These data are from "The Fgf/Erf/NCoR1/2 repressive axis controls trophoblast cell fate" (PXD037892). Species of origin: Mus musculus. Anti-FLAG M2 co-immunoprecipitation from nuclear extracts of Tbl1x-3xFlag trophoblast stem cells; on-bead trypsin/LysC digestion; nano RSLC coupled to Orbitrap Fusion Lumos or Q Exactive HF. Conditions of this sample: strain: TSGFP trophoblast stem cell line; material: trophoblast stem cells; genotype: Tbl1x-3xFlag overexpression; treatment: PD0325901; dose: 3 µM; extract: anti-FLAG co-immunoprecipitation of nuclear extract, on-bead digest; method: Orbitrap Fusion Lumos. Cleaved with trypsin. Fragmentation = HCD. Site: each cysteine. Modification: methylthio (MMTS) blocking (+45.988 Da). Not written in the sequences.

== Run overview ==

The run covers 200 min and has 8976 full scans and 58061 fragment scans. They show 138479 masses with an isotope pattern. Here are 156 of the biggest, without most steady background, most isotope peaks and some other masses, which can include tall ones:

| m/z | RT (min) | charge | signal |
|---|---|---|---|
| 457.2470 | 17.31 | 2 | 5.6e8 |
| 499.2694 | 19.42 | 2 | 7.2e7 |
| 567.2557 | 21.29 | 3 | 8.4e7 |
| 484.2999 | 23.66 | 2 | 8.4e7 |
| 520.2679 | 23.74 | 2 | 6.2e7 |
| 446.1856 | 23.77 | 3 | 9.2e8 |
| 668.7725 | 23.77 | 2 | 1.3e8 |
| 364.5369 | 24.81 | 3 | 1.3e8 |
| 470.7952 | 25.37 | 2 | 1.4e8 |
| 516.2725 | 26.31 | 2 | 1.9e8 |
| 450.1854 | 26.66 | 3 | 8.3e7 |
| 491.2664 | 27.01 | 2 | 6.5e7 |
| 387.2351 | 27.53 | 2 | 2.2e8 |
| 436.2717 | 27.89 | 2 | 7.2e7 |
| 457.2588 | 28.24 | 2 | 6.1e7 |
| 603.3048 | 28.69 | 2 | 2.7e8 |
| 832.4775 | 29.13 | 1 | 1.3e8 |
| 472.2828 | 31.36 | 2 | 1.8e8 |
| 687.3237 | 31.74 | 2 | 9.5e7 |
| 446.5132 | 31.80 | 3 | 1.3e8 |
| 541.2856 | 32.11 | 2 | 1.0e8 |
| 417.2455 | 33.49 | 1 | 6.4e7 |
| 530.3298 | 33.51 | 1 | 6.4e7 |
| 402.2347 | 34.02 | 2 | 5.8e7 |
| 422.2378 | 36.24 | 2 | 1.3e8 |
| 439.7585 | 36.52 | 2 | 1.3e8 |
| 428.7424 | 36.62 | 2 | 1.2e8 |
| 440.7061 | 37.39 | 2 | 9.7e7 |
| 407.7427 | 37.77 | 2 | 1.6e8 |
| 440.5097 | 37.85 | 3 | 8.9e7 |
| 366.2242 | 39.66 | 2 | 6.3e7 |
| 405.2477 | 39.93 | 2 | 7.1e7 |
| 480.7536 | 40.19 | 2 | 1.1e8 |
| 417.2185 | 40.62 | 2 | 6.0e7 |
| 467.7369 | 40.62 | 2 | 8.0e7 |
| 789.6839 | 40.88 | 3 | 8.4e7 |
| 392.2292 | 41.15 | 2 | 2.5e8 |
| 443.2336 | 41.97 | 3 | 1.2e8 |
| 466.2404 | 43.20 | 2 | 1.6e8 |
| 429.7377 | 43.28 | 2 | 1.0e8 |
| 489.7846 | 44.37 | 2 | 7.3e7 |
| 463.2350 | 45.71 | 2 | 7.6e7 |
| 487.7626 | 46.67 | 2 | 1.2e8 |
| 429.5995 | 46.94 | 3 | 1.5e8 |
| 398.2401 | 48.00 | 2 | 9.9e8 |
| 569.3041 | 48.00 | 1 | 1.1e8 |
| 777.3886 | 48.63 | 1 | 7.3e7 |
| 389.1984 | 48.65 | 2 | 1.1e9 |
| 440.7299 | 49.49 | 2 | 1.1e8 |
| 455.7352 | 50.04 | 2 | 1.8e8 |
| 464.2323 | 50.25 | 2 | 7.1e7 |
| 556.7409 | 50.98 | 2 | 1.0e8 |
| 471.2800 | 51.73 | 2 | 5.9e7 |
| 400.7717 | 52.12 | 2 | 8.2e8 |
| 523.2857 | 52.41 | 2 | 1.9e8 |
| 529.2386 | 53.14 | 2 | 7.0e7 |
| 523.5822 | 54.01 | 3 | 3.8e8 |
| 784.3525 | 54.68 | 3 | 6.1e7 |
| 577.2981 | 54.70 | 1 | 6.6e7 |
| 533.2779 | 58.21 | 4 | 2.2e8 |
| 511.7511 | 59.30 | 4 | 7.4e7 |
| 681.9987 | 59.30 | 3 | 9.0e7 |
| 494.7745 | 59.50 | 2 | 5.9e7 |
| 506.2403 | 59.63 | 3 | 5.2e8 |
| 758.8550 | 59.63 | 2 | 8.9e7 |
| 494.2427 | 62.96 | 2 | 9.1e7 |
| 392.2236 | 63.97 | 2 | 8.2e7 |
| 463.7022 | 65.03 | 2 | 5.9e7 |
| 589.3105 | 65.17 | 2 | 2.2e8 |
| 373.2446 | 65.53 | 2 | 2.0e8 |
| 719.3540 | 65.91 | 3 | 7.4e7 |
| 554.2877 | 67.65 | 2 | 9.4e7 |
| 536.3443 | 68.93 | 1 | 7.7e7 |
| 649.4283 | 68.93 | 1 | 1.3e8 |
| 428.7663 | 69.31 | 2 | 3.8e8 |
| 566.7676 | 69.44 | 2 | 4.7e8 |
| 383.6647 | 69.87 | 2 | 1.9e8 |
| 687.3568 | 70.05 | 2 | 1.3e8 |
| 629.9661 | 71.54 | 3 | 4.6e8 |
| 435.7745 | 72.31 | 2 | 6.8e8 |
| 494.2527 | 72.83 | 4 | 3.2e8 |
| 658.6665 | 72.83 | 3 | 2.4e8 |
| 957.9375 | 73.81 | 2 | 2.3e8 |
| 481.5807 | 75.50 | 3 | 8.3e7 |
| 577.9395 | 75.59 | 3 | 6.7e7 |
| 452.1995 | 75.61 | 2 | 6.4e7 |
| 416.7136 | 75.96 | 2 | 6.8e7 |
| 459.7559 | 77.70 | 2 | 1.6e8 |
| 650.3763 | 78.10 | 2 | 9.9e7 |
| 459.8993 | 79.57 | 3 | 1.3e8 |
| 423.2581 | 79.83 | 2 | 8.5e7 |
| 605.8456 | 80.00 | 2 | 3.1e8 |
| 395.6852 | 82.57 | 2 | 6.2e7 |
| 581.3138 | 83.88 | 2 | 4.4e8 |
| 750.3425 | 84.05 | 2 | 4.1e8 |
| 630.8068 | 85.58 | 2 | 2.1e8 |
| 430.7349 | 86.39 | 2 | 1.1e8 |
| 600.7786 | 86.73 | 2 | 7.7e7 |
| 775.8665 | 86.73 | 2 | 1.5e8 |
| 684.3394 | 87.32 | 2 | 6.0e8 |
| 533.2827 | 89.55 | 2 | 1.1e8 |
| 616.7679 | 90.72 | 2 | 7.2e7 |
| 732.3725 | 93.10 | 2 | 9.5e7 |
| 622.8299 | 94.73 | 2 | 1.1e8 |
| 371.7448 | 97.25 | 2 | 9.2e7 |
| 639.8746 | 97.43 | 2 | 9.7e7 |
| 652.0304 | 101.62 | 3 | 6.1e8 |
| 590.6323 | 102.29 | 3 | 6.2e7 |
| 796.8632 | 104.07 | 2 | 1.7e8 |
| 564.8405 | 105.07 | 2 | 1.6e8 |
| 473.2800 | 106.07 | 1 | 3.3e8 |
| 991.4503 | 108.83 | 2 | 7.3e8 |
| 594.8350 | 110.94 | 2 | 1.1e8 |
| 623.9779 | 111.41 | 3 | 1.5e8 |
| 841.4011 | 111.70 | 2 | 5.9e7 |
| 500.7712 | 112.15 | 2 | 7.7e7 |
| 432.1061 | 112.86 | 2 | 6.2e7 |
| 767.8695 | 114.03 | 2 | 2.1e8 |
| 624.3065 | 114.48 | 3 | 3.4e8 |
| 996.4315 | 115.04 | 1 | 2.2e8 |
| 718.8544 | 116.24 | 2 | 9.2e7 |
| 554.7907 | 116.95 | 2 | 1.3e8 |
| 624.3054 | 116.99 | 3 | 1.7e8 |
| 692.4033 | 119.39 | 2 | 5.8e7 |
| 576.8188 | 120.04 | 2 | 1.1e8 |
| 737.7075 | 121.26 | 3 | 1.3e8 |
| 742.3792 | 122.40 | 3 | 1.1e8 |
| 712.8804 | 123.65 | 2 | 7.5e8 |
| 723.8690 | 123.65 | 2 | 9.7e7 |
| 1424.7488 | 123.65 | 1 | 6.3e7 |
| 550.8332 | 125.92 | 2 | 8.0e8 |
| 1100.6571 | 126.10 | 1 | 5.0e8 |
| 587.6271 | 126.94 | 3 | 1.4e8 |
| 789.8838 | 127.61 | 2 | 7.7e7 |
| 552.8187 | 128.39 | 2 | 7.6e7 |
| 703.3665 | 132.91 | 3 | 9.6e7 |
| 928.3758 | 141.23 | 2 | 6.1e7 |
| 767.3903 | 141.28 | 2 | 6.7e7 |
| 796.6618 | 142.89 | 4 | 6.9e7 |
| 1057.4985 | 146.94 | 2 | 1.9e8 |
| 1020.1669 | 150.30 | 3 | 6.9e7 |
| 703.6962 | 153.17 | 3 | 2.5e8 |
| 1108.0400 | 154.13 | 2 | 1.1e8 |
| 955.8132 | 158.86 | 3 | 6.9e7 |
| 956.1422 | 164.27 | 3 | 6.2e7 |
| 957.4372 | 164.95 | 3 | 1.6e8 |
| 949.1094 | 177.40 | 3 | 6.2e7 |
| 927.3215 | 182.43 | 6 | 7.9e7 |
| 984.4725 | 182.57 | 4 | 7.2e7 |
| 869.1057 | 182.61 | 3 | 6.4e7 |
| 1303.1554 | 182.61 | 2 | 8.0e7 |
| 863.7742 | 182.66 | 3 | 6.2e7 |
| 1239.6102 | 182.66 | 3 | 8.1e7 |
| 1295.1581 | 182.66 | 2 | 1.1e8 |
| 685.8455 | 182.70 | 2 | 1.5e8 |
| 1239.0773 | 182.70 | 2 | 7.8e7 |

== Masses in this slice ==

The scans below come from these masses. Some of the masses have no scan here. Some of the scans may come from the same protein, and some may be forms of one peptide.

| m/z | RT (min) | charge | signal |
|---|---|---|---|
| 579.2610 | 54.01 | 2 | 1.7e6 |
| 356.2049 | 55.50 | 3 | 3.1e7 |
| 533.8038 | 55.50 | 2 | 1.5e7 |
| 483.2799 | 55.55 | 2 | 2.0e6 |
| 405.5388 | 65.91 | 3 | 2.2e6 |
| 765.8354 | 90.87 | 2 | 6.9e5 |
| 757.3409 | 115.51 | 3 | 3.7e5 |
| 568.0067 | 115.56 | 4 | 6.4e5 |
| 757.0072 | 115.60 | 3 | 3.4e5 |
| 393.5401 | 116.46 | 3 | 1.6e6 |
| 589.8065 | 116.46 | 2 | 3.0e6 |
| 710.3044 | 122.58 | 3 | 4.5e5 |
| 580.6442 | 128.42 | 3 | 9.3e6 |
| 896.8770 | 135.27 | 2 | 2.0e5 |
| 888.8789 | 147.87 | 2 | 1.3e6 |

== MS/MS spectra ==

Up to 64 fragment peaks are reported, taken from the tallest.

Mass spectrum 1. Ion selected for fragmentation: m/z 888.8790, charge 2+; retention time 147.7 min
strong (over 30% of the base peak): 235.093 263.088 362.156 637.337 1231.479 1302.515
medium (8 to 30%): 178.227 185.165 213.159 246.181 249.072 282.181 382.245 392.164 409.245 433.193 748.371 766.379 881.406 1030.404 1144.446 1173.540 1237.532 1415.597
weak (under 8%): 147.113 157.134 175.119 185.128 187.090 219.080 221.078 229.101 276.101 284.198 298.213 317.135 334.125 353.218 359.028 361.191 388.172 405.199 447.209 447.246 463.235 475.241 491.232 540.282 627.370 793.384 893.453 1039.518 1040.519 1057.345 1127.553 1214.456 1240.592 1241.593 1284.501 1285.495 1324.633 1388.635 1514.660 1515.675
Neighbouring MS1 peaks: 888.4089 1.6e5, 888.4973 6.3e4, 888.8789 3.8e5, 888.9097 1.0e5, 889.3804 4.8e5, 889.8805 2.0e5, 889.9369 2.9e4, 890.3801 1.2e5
Peak assignments: y1 +K = 147.113 | y2 +V = 246.181 | y3 +Y = 409.245 | y4 +M = 540.282 | y5 +P = 637.337 | y6 +E = 766.379 | y7 +D = 881.406 | y8 +C = 1030.404 | y9 +N = 1144.446 | y10 +S = 1231.479 | y11 +A = 1302.515 | y12 +L = 1415.597 | y13 +V = 1514.660 | b2 +LC = 263.088 | b3 +V = 362.156 | b4 +L = 475.241 | y6-H2O = 748.371 | y10-NH3 = 1214.456 | y11-H2O = 1284.501 | y11-NH3 = 1285.495 | a2 = 235.093 | a4 = 447.246 | LA-CO internal = 157.134 | LA internal = 185.128 | VL-CO internal = 185.165 | VL internal = 213.159 | CV-CO internal = 221.078 | PM internal = 229.101 | CV internal = 249.072 | VLA internal = 284.198 | PMY internal = 392.164 | CVLA internal = 433.193 | PMYV internal = 491.232 | y13 M+1 = 1515.675
Putative peptide: LCVLASNCDEPMYVK
Estimated probability: 0.99
From: Small ribosomal subunit protein eS12 (Rps12, P63323)

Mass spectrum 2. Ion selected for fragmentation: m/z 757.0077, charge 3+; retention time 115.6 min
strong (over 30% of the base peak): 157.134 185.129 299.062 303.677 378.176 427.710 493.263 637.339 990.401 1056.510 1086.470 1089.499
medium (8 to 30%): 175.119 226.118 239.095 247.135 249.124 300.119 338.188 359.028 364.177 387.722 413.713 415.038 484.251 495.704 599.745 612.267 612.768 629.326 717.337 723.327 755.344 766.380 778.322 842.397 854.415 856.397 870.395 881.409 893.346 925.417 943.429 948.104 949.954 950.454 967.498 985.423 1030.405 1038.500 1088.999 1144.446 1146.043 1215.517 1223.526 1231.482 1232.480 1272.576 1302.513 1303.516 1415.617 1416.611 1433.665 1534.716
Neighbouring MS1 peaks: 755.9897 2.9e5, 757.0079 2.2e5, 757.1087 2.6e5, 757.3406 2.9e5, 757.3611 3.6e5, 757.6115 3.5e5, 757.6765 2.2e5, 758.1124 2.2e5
Relative to scan 1, the neutral mass is about 492.26 Da heavier. Recurring here: scan 1's y5, y6, y7, y8, y9, y10 and y11. Moved by the same mass: that scan's b2 to 755.344 (b6 here), b3 to 854.415 (b7 here), b4 to 967.498 (b8 here).
Peak assignments: y5 = 637.339 | y6 +E = 766.380 | y7 +D = 881.409 | y8 +C = 1030.405 | y9 +N = 1144.446 | y10 +S = 1231.482 | y11 +A = 1302.513 | b4 = 493.263 | b4++ = 247.135 | b5++ +L = 303.677 | b6 +C = 755.344 | b6++ = 378.176 | b7 +V = 854.415 | b7++ = 427.710 | b8 +L = 967.498 | b8++ = 484.251 | y10 M+1 = 1232.480 | y11 M+1 = 1303.516
Putative peptide: RQAHLCVLASNCDEPMYVK
Estimated probability: 0.99
From: Small ribosomal subunit protein eS12 (Rps12, P63323)
Probable second peptide in the scan: LASTEYAIYDHNITPLHTDFSGSSTER/4 at m/z 757.11, with y1 = 175.119 | b2 = 185.129 | y7 = 723.327 | y8 = 870.395 | y9 = 985.423 | y10 = 1086.470 | y11 = 1223.526 | y13 = 1433.665 | y14 = 1534.716

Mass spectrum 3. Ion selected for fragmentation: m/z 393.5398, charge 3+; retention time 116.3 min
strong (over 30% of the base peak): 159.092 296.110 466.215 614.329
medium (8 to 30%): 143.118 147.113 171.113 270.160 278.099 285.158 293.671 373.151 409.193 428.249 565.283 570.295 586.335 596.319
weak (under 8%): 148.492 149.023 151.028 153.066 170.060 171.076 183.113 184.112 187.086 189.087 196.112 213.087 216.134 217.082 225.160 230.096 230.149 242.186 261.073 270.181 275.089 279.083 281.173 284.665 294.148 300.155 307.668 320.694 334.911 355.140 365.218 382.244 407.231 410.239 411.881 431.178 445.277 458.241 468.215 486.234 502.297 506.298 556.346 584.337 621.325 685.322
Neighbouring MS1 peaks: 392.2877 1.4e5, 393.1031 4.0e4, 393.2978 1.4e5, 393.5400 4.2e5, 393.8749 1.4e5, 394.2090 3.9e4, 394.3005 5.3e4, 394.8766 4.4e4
Peak assignments: y1 +K = 147.113 | y2 +C = 296.110 | y3 +L = 409.193 | y4 +G = 466.215 | y5 +V = 565.283 | b2 +KL = 242.186 | b4 +GE = 428.249 | b5 +W = 614.329 | b5++ = 307.668 | y2-H2O = 278.099 | y2-NH3 = 279.083 | b2-NH3 = 225.160 | b4-H2O = 410.239 | b5-H2O = 596.319 | a5 = 586.335 | LG-CO internal = 143.118 | LG internal = 171.113 | VGL internal = 270.181 | LGE internal = 300.155 | GEW-H2O internal = 355.140 | GEW internal = 373.151 | LGEW internal = 486.234 | immonium W = 159.092
Putative peptide: KLGEWVGLCK
Estimated probability: 0.99
From: Small ribosomal subunit protein eS12 (Rps12, P63323)

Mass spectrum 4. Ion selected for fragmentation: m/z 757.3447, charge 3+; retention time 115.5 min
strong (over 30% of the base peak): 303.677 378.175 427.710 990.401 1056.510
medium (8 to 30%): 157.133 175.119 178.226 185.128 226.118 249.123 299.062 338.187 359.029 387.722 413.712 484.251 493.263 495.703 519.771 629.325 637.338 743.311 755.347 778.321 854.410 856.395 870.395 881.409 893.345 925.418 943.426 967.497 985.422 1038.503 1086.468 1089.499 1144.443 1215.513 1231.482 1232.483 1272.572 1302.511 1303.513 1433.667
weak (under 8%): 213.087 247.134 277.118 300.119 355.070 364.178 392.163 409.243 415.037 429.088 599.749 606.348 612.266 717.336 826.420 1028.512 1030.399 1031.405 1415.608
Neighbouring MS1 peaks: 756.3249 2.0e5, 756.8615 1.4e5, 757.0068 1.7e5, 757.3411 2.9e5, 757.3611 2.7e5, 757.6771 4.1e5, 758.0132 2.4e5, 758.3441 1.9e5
Peak assignments: y3 +YVK = 409.243 | y5 +PM = 637.338 | y7 +DE = 881.409 | y8 +C = 1030.399 | y9 +N = 1144.443 | y10 +S = 1231.482 | y11 +A = 1302.511 | y12 +L = 1415.608 | b4 = 493.263 | b4++ = 247.134 | b5 +L = 606.348 | b5++ = 303.677 | b6 +C = 755.347 | b6++ = 378.175 | b7 +V = 854.410 | b7++ = 427.710 | b8 +L = 967.497 | b8++ = 484.251 | b9++ +A = 519.771 | b3-H2O = 338.187 | b13-H2O++ = 743.311 | a7 = 826.420 | PMY internal = 392.163 | y8 M+1 = 1031.405 | y10 M+1 = 1232.483 | y11 M+1 = 1303.513
Putative peptide: RQAHLCVLASNCDEPMYVK via the M+1 peak
Estimated probability: 0.99
From: Small ribosomal subunit protein eS12 (Rps12, P63323)

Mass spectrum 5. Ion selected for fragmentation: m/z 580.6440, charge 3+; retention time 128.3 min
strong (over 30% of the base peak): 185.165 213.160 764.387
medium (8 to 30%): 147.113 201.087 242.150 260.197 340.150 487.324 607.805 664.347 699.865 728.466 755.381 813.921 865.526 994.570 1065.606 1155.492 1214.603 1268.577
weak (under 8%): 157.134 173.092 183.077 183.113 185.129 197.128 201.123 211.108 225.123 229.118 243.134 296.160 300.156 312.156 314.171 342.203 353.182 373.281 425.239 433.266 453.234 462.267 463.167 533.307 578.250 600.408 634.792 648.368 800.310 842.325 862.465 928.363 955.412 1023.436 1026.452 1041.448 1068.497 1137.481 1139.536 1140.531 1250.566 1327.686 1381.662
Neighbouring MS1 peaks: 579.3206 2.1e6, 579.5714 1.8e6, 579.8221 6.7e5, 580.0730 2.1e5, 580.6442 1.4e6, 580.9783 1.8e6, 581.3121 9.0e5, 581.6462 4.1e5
Peak assignments: y1 +K = 147.113 | y2 +I = 260.197 | y3 +L = 373.281 | y4 +N = 487.324 | y5 +I = 600.408 | y6 +Q = 728.466 | y7 +H = 865.526 | y7++ = 433.266 | y8 +E = 994.570 | y9 +A = 1065.606 | y9++ = 533.307 | y10 +C = 1214.603 | y10++ = 607.805 | y11 +L = 1327.686 | y11++ = 664.347 | y12++ +A = 699.865 | y13++ +E = 764.387 | y14++ +V = 813.921 | b2 +LV = 213.160 | b3 +E = 342.203 | y13-H2O++ = 755.381 | a2 = 185.165 | AL-CO internal = 157.134 | EA-CO internal = 173.092 | EA-H2O internal = 183.077 | AL internal = 185.129 | EA internal = 201.087 | VE-CO internal = 201.123 | VE-H2O internal = 211.108 | VE internal = 229.118 | QI internal = 242.150 | EAL-H2O internal = 296.160 | VEA internal = 300.156 | EAL internal = 314.171 | EALC internal = 463.167
Putative peptide: LVEALCAEHQINLIK
Estimated probability: 0.99
From: Small ribosomal subunit protein eS12 (Rps12, P63323)

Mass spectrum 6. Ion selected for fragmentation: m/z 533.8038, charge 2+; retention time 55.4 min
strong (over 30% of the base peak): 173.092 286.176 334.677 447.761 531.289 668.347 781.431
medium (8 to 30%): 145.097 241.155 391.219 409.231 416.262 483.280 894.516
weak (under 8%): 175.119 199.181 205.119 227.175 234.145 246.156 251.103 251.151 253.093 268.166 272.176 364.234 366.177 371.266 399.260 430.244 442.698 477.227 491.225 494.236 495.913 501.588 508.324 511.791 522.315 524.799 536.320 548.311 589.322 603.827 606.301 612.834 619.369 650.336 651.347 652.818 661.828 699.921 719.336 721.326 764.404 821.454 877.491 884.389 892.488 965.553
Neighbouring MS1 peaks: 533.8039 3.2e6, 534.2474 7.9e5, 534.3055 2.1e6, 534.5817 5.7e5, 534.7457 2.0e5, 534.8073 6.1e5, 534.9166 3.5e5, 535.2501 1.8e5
Peak assignments: y1 +R = 175.119 | y2 +A = 246.156 | y4 +GL = 416.262 | y5 +D = 531.289 | y6 +H = 668.347 | y6++ = 334.677 | y7 +I = 781.431 | y7++ = 391.219 | y8 +L = 894.516 | y8++ = 447.761 | y9 +A = 965.553 | y9++ = 483.280 | b2 +TA = 173.092 | b3 +L = 286.176 | b4 +I = 399.260 | b5 +H = 536.320 | b6 +D = 651.347 | b8 +GL = 821.454 | b9 +A = 892.488 | y6-H2O = 650.336 | y7-NH3 = 764.404 | y8-NH3 = 877.491 | b3-H2O = 268.166 | a2 = 145.097 | a4 = 371.266 | a5 = 508.324 | p-H2O++ = 524.799 | LI-CO internal = 199.181 | LI internal = 227.175 | IH internal = 251.151 | HD internal = 253.093 | LIH internal = 364.234 | IHD internal = 366.177
Putative peptide: TALIHDGLAR
Estimated probability: 0.99
From: Small ribosomal subunit protein eS12 (Rps12, P63323)

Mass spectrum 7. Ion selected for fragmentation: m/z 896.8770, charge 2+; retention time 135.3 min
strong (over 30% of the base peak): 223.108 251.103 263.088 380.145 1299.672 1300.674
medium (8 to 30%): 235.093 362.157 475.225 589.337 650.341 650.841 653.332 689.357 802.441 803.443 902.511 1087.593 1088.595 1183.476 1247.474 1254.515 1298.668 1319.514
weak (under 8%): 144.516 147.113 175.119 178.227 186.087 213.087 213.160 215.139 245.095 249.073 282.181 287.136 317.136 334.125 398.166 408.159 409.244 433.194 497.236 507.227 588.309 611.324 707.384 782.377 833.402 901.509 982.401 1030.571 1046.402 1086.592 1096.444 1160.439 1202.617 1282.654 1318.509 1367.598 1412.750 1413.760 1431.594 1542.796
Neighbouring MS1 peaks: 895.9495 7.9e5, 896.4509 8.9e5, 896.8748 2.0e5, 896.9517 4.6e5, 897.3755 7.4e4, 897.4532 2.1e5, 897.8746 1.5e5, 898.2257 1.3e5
Compared with scan 1, this peptide measures about 16.00 Da heavier. Shared peaks include that scan's b2, b3, y1 and y3. Shifted by that mass: that scan's y5 to 653.332, y6 to 782.377, y8 to 1046.402, y9 to 1160.439, y10 to 1247.474.
Peak assignments: y1 +K = 147.113 | y3 +YV = 409.244 | y5 +PM[Oxidation] = 653.332 | y6 +E = 782.377 | y8 +CD = 1046.402 | y9 +N = 1160.439 | y10 +S = 1247.474 | y11 +A = 1318.509 | y12 +L = 1431.594 | b2 +LC = 263.088 | b3 +V = 362.157 | y5-CH4SO = 589.337 | y7-CH4SO = 833.402 | y8-CH4SO = 982.401 | y9-CH4SO = 1096.444 | y10-CH4SO = 1183.476 | y11-CH4SO = 1254.515 | y12-CH4SO = 1367.598 | a2 = 235.093 | y11 M+1 = 1319.514
Putative peptide: LCVLASNCDEPM[Oxidation]YVK
Estimated probability: 0.95
From: Small ribosomal subunit protein eS12 (Rps12, P63323)

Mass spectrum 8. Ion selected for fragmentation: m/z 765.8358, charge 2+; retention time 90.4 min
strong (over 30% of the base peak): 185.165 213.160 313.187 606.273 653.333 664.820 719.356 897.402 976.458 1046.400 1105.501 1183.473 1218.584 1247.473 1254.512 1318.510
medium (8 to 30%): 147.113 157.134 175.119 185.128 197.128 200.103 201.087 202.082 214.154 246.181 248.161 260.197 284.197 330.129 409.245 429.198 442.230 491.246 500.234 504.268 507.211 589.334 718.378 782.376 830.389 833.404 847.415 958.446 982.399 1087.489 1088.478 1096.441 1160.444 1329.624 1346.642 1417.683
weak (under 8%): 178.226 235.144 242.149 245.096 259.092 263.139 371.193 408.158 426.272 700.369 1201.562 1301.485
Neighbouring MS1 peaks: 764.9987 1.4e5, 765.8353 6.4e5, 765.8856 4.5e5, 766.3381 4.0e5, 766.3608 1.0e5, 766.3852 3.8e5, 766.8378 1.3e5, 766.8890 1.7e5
Compared with scan 7, the neutral mass is about 262.08 Da lighter. The peaks in common include that scan's y1, y3, y5, y6, y8, y9, y10 and y11.
Peak assignments: y1 +K = 147.113 | y2 +V = 246.181 | y3 +Y = 409.245 | y5 +PM[Oxidation] = 653.333 | y6 +E = 782.376 | y7 +D = 897.402 | y8 +C = 1046.400 | y9 +N = 1160.444 | y10 +S = 1247.473 | y11 +A = 1318.510 | b2 +VL = 213.160 | b3 +A = 284.197 | y5-CH4SO = 589.334 | y6-CH4SO = 718.378 | y7-CH4SO = 833.404 | y8-CH4SO = 982.399 | y9-CH4SO = 1096.441 | y10-CH4SO = 1183.473 | y11-CH4SO = 1254.512 | y11-NH3 = 1301.485 | a2 = 185.165 | PM[Oxidation]Y internal = 408.158
Putative peptide: VLASNCDEPM[Oxidation]YVK
Estimated probability: 0.95
Close rivals: VLASNCDEP[Oxidation]MYVK 0.05
From: Small ribosomal subunit protein eS12 (Rps12, P63323)

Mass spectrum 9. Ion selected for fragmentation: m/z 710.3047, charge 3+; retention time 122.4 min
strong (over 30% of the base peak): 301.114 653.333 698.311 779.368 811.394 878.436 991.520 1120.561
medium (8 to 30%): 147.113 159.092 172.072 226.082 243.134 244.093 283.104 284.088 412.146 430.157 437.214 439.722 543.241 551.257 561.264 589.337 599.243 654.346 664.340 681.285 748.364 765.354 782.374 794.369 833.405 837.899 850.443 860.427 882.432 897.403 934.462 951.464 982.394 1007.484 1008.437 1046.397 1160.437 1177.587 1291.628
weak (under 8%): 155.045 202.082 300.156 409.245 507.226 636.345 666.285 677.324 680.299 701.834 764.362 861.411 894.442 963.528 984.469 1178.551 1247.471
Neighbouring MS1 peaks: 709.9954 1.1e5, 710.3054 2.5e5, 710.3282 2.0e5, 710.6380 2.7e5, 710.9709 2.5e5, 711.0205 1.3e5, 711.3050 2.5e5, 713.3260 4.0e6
Compared with scan 7, this peptide measures about 336.15 Da heavier. The peaks in common include scan 7's y1, y3, y5, y6, y8, y9 and y10. Shifted by that mass: scan 7's b2 to 599.243 (b5 here), b3 to 698.311 (b6 here).
Peak assignments: y1 +K = 147.113 | y3 +YV = 409.245 | y5 +PM[Oxidation] = 653.333 | y6 +E = 782.374 | y7 +D = 897.403 | y8 +C = 1046.397 | y9 +N = 1160.437 | y10 +S = 1247.471 | b5 = 599.243 | b6 +V = 698.311 | b7 +L = 811.394 | b8 +A = 882.432 | y5-CH4SO = 589.337 | y6-H2O = 764.362 | y6-NH3 = 765.354 | y7-CH4SO = 833.405 | y8-CH4SO = 982.394 | b6-H2O = 680.299 | b6-NH3 = 681.285 | b7-NH3 = 794.369 | PM[Oxidation]YV internal = 507.226
Putative peptide: QAHLCVLASNCDEPM[Oxidation]YVK
Estimated probability: 0.99
From: Small ribosomal subunit protein eS12 (Rps12, P63323)

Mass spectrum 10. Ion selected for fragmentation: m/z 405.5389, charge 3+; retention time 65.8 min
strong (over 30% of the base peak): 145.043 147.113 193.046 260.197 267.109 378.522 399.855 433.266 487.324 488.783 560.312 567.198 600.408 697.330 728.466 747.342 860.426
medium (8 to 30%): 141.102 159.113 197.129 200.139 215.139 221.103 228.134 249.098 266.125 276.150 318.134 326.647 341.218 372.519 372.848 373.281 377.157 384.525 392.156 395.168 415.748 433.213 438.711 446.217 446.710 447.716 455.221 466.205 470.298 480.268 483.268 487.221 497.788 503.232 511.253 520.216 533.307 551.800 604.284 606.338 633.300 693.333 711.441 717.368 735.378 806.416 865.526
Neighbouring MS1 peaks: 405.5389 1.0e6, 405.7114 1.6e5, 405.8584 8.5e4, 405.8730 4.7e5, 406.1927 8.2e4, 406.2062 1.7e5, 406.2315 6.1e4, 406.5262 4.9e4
Relative to scan 5, this peptide measures about 525.32 Da lighter. The peaks in common include that scan's y2, y3, y4, y5, y6, y7, y7++ and y9++.
Peak assignments: y1 +K = 147.113 | y2 +I = 260.197 | y3 +L = 373.281 | y4 +N = 487.324 | y5 +I = 600.408 | y6 +Q = 728.466 | y7 +H = 865.526 | y7++ = 433.266 | y8++ +E = 497.788 | y9++ +A = 533.307 | y4-NH3 = 470.298 | y6-NH3 = 711.441 | y8-H2O++ = 488.783 | a2 = 193.046 | INL internal = 341.218 | EHQ-H2O internal = 377.157 | EHQ internal = 395.168 | AEHQ internal = 466.205
Putative peptide: CAEHQINLIK
Estimated probability: 0.99
From: Small ribosomal subunit protein eS12 (Rps12, P63323)

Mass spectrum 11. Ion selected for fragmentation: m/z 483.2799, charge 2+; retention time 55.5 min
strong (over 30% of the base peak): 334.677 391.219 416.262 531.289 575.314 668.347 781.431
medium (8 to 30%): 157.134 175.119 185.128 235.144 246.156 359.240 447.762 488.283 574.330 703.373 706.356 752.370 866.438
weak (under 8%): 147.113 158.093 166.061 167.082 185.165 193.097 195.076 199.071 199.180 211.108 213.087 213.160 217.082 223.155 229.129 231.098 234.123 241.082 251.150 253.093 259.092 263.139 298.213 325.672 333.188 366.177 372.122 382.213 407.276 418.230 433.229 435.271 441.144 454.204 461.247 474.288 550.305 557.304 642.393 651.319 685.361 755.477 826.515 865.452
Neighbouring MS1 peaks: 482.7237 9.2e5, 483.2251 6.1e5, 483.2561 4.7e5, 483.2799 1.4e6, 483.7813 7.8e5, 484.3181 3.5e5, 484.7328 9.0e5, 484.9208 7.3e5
Against scan 6, this peptide measures about 101.05 Da lighter. The peaks in common include scan 6's y2, y4, y5, y6, y6++, y7, y7++ and y8++. Moved by the same mass: scan 6's b3 to 185.128 (b2 here), b4 to 298.213 (b3 here), b5 to 435.271 (b4 here).
Peak assignments: y1 +R = 175.119 | y2 +A = 246.156 | y3 +L = 359.240 | y4 +G = 416.262 | y5 +D = 531.289 | y6 +H = 668.347 | y6++ = 334.677 | y7 +I = 781.431 | y7++ = 391.219 | y8++ +L = 447.762 | b2 +AL = 185.128 | b3 +I = 298.213 | b4 +H = 435.271 | y1-NH3 = 158.093 | y2-NH3 = 229.129 | y6-NH3 = 651.319 | y6-H2O++ = 325.672 | y7-H2O++ = 382.213 | a2 = 157.134 | a4 = 407.276 | IH-CO internal = 223.155 | IH internal = 251.150 | HD internal = 253.093 | IHD internal = 366.177
Putative peptide: ALIHDGLAR
Estimated probability: 0.99
From: Small ribosomal subunit protein eS12 (Rps12, P63323)

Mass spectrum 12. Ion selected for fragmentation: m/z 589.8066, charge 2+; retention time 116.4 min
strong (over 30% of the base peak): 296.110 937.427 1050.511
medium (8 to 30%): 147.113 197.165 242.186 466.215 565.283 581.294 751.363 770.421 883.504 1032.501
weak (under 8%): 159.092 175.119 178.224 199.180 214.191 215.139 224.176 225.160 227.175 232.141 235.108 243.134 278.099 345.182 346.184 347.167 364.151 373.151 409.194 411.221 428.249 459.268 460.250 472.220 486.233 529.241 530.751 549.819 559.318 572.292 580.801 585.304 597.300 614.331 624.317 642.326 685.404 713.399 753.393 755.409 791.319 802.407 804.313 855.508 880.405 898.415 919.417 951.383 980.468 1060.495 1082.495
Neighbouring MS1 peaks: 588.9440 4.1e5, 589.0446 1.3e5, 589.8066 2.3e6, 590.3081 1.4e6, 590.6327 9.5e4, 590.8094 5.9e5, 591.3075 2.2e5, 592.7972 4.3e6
The same neutral mass as scan 3, at another charge and at about the same time. Recurring here: that scan's b2, b4, b5, y1, y2, y3, y4 and y5.
Peak assignments: y1 +K = 147.113 | y2 +C = 296.110 | y3 +L = 409.194 | y4 +G = 466.215 | y5 +V = 565.283 | y6 +W = 751.363 | y7 +E = 880.405 | y8 +G = 937.427 | y9 +L = 1050.511 | b2 +KL = 242.186 | b4 +GE = 428.249 | b5 +W = 614.331 | b6 +V = 713.399 | b7 +G = 770.421 | b8 +L = 883.504 | b9 +C = 1032.501 | y2-H2O = 278.099 | y8-H2O = 919.417 | b2-H2O = 224.176 | b2-NH3 = 225.160 | b4-NH3 = 411.221 | b5-NH3 = 597.300 | b7-NH3 = 753.393 | a2 = 214.191 | a6 = 685.404 | a8 = 855.508 | p-H2O++ = 580.801 | p-NH3++ = 581.294 | GEW internal = 373.151 | GEWV internal = 472.220 | LGEW internal = 486.233 | immonium W = 159.092
Putative peptide: KLGEWVGLCK
Estimated probability: 0.99
From: Small ribosomal subunit protein eS12 (Rps12, P63323)

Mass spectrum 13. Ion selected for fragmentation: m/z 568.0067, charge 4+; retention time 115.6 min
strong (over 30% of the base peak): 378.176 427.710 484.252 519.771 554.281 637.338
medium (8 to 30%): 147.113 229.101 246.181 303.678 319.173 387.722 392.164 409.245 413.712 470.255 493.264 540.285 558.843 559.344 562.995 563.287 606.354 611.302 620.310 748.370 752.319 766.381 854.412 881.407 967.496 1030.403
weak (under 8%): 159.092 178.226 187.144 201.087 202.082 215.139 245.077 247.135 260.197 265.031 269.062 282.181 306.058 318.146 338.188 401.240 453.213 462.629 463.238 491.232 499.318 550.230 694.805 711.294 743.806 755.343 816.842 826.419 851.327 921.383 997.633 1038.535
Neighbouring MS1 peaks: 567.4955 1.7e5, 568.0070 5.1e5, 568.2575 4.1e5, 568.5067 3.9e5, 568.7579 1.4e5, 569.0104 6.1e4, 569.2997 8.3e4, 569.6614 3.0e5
Same neutral mass as scan 2, in a different charge state and at about the same time. Recurring here: scan 2's b7, b7++, b8, b8++, y5, y6, y7 and y8.
Peak assignments: y1 +K = 147.113 | y2 +V = 246.181 | y3 +Y = 409.245 | y4 +M = 540.285 | y5 +P = 637.338 | y5++ = 319.173 | y6 +E = 766.381 | y7 +D = 881.407 | y8 +C = 1030.403 | b4 = 493.264 | b4++ = 247.135 | b5++ +L = 303.678 | b6 +C = 755.343 | b6++ = 378.176 | b7 +V = 854.412 | b7++ = 427.710 | b8 +L = 967.496 | b8++ = 484.252 | b9 +A = 1038.535 | b9++ = 519.771 | b10++ +S = 563.287 | b11++ +N = 620.310 | b12++ +C = 694.805 | b13++ +D = 752.319 | b14++ +E = 816.842 | y6-H2O = 748.370 | b10-H2O++ = 554.281 | b11-H2O++ = 611.302 | b13-NH3++ = 743.806 | a7 = 826.419 | SN internal = 202.082 | PM internal = 229.101 | DE internal = 245.077 | CD internal = 265.031 | PMY internal = 392.164 | PMYV internal = 491.232
Putative peptide: RQAHLCVLASNCDEPMYVK
Estimated probability: 0.99
From: Small ribosomal subunit protein eS12 (Rps12, P63323)

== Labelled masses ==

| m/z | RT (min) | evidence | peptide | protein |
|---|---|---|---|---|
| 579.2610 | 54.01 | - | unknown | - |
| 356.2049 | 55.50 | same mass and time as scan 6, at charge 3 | TALIHDGLAR | Rps12 |
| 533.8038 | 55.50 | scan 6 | TALIHDGLAR | Rps12 |
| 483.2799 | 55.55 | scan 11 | ALIHDGLAR | Rps12 |
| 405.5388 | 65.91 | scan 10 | CAEHQINLIK | Rps12 |
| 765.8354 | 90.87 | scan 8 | VLASNCDEPM[Oxidation]YVK (site uncertain) | Rps12 |
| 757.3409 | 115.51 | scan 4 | RQAHLCVLASNCDEPMYVK via the M+1 peak | Rps12 |
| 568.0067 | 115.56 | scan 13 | RQAHLCVLASNCDEPMYVK | Rps12 |
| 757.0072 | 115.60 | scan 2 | RQAHLCVLASNCDEPMYVK | Rps12 |
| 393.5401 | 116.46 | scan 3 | KLGEWVGLCK | Rps12 |
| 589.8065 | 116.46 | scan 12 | KLGEWVGLCK | Rps12 |
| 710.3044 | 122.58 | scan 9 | QAHLCVLASNCDEPM[Oxidation]YVK | Rps12 |
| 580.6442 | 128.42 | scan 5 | LVEALCAEHQINLIK | Rps12 |
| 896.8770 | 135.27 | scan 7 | LCVLASNCDEPM[Oxidation]YVK | Rps12 |
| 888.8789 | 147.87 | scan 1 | LCVLASNCDEPMYVK | Rps12 |

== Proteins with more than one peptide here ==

- Scans 1, 2, 3, 4, 5, 6, 7, 8, 9, 10, 11, 12 and 13: 9 peptides of Small ribosomal subunit protein eS12 (Rps12, P63323). These scans cover residues 24-33, 45-78 and 84-93 of its 132 residues.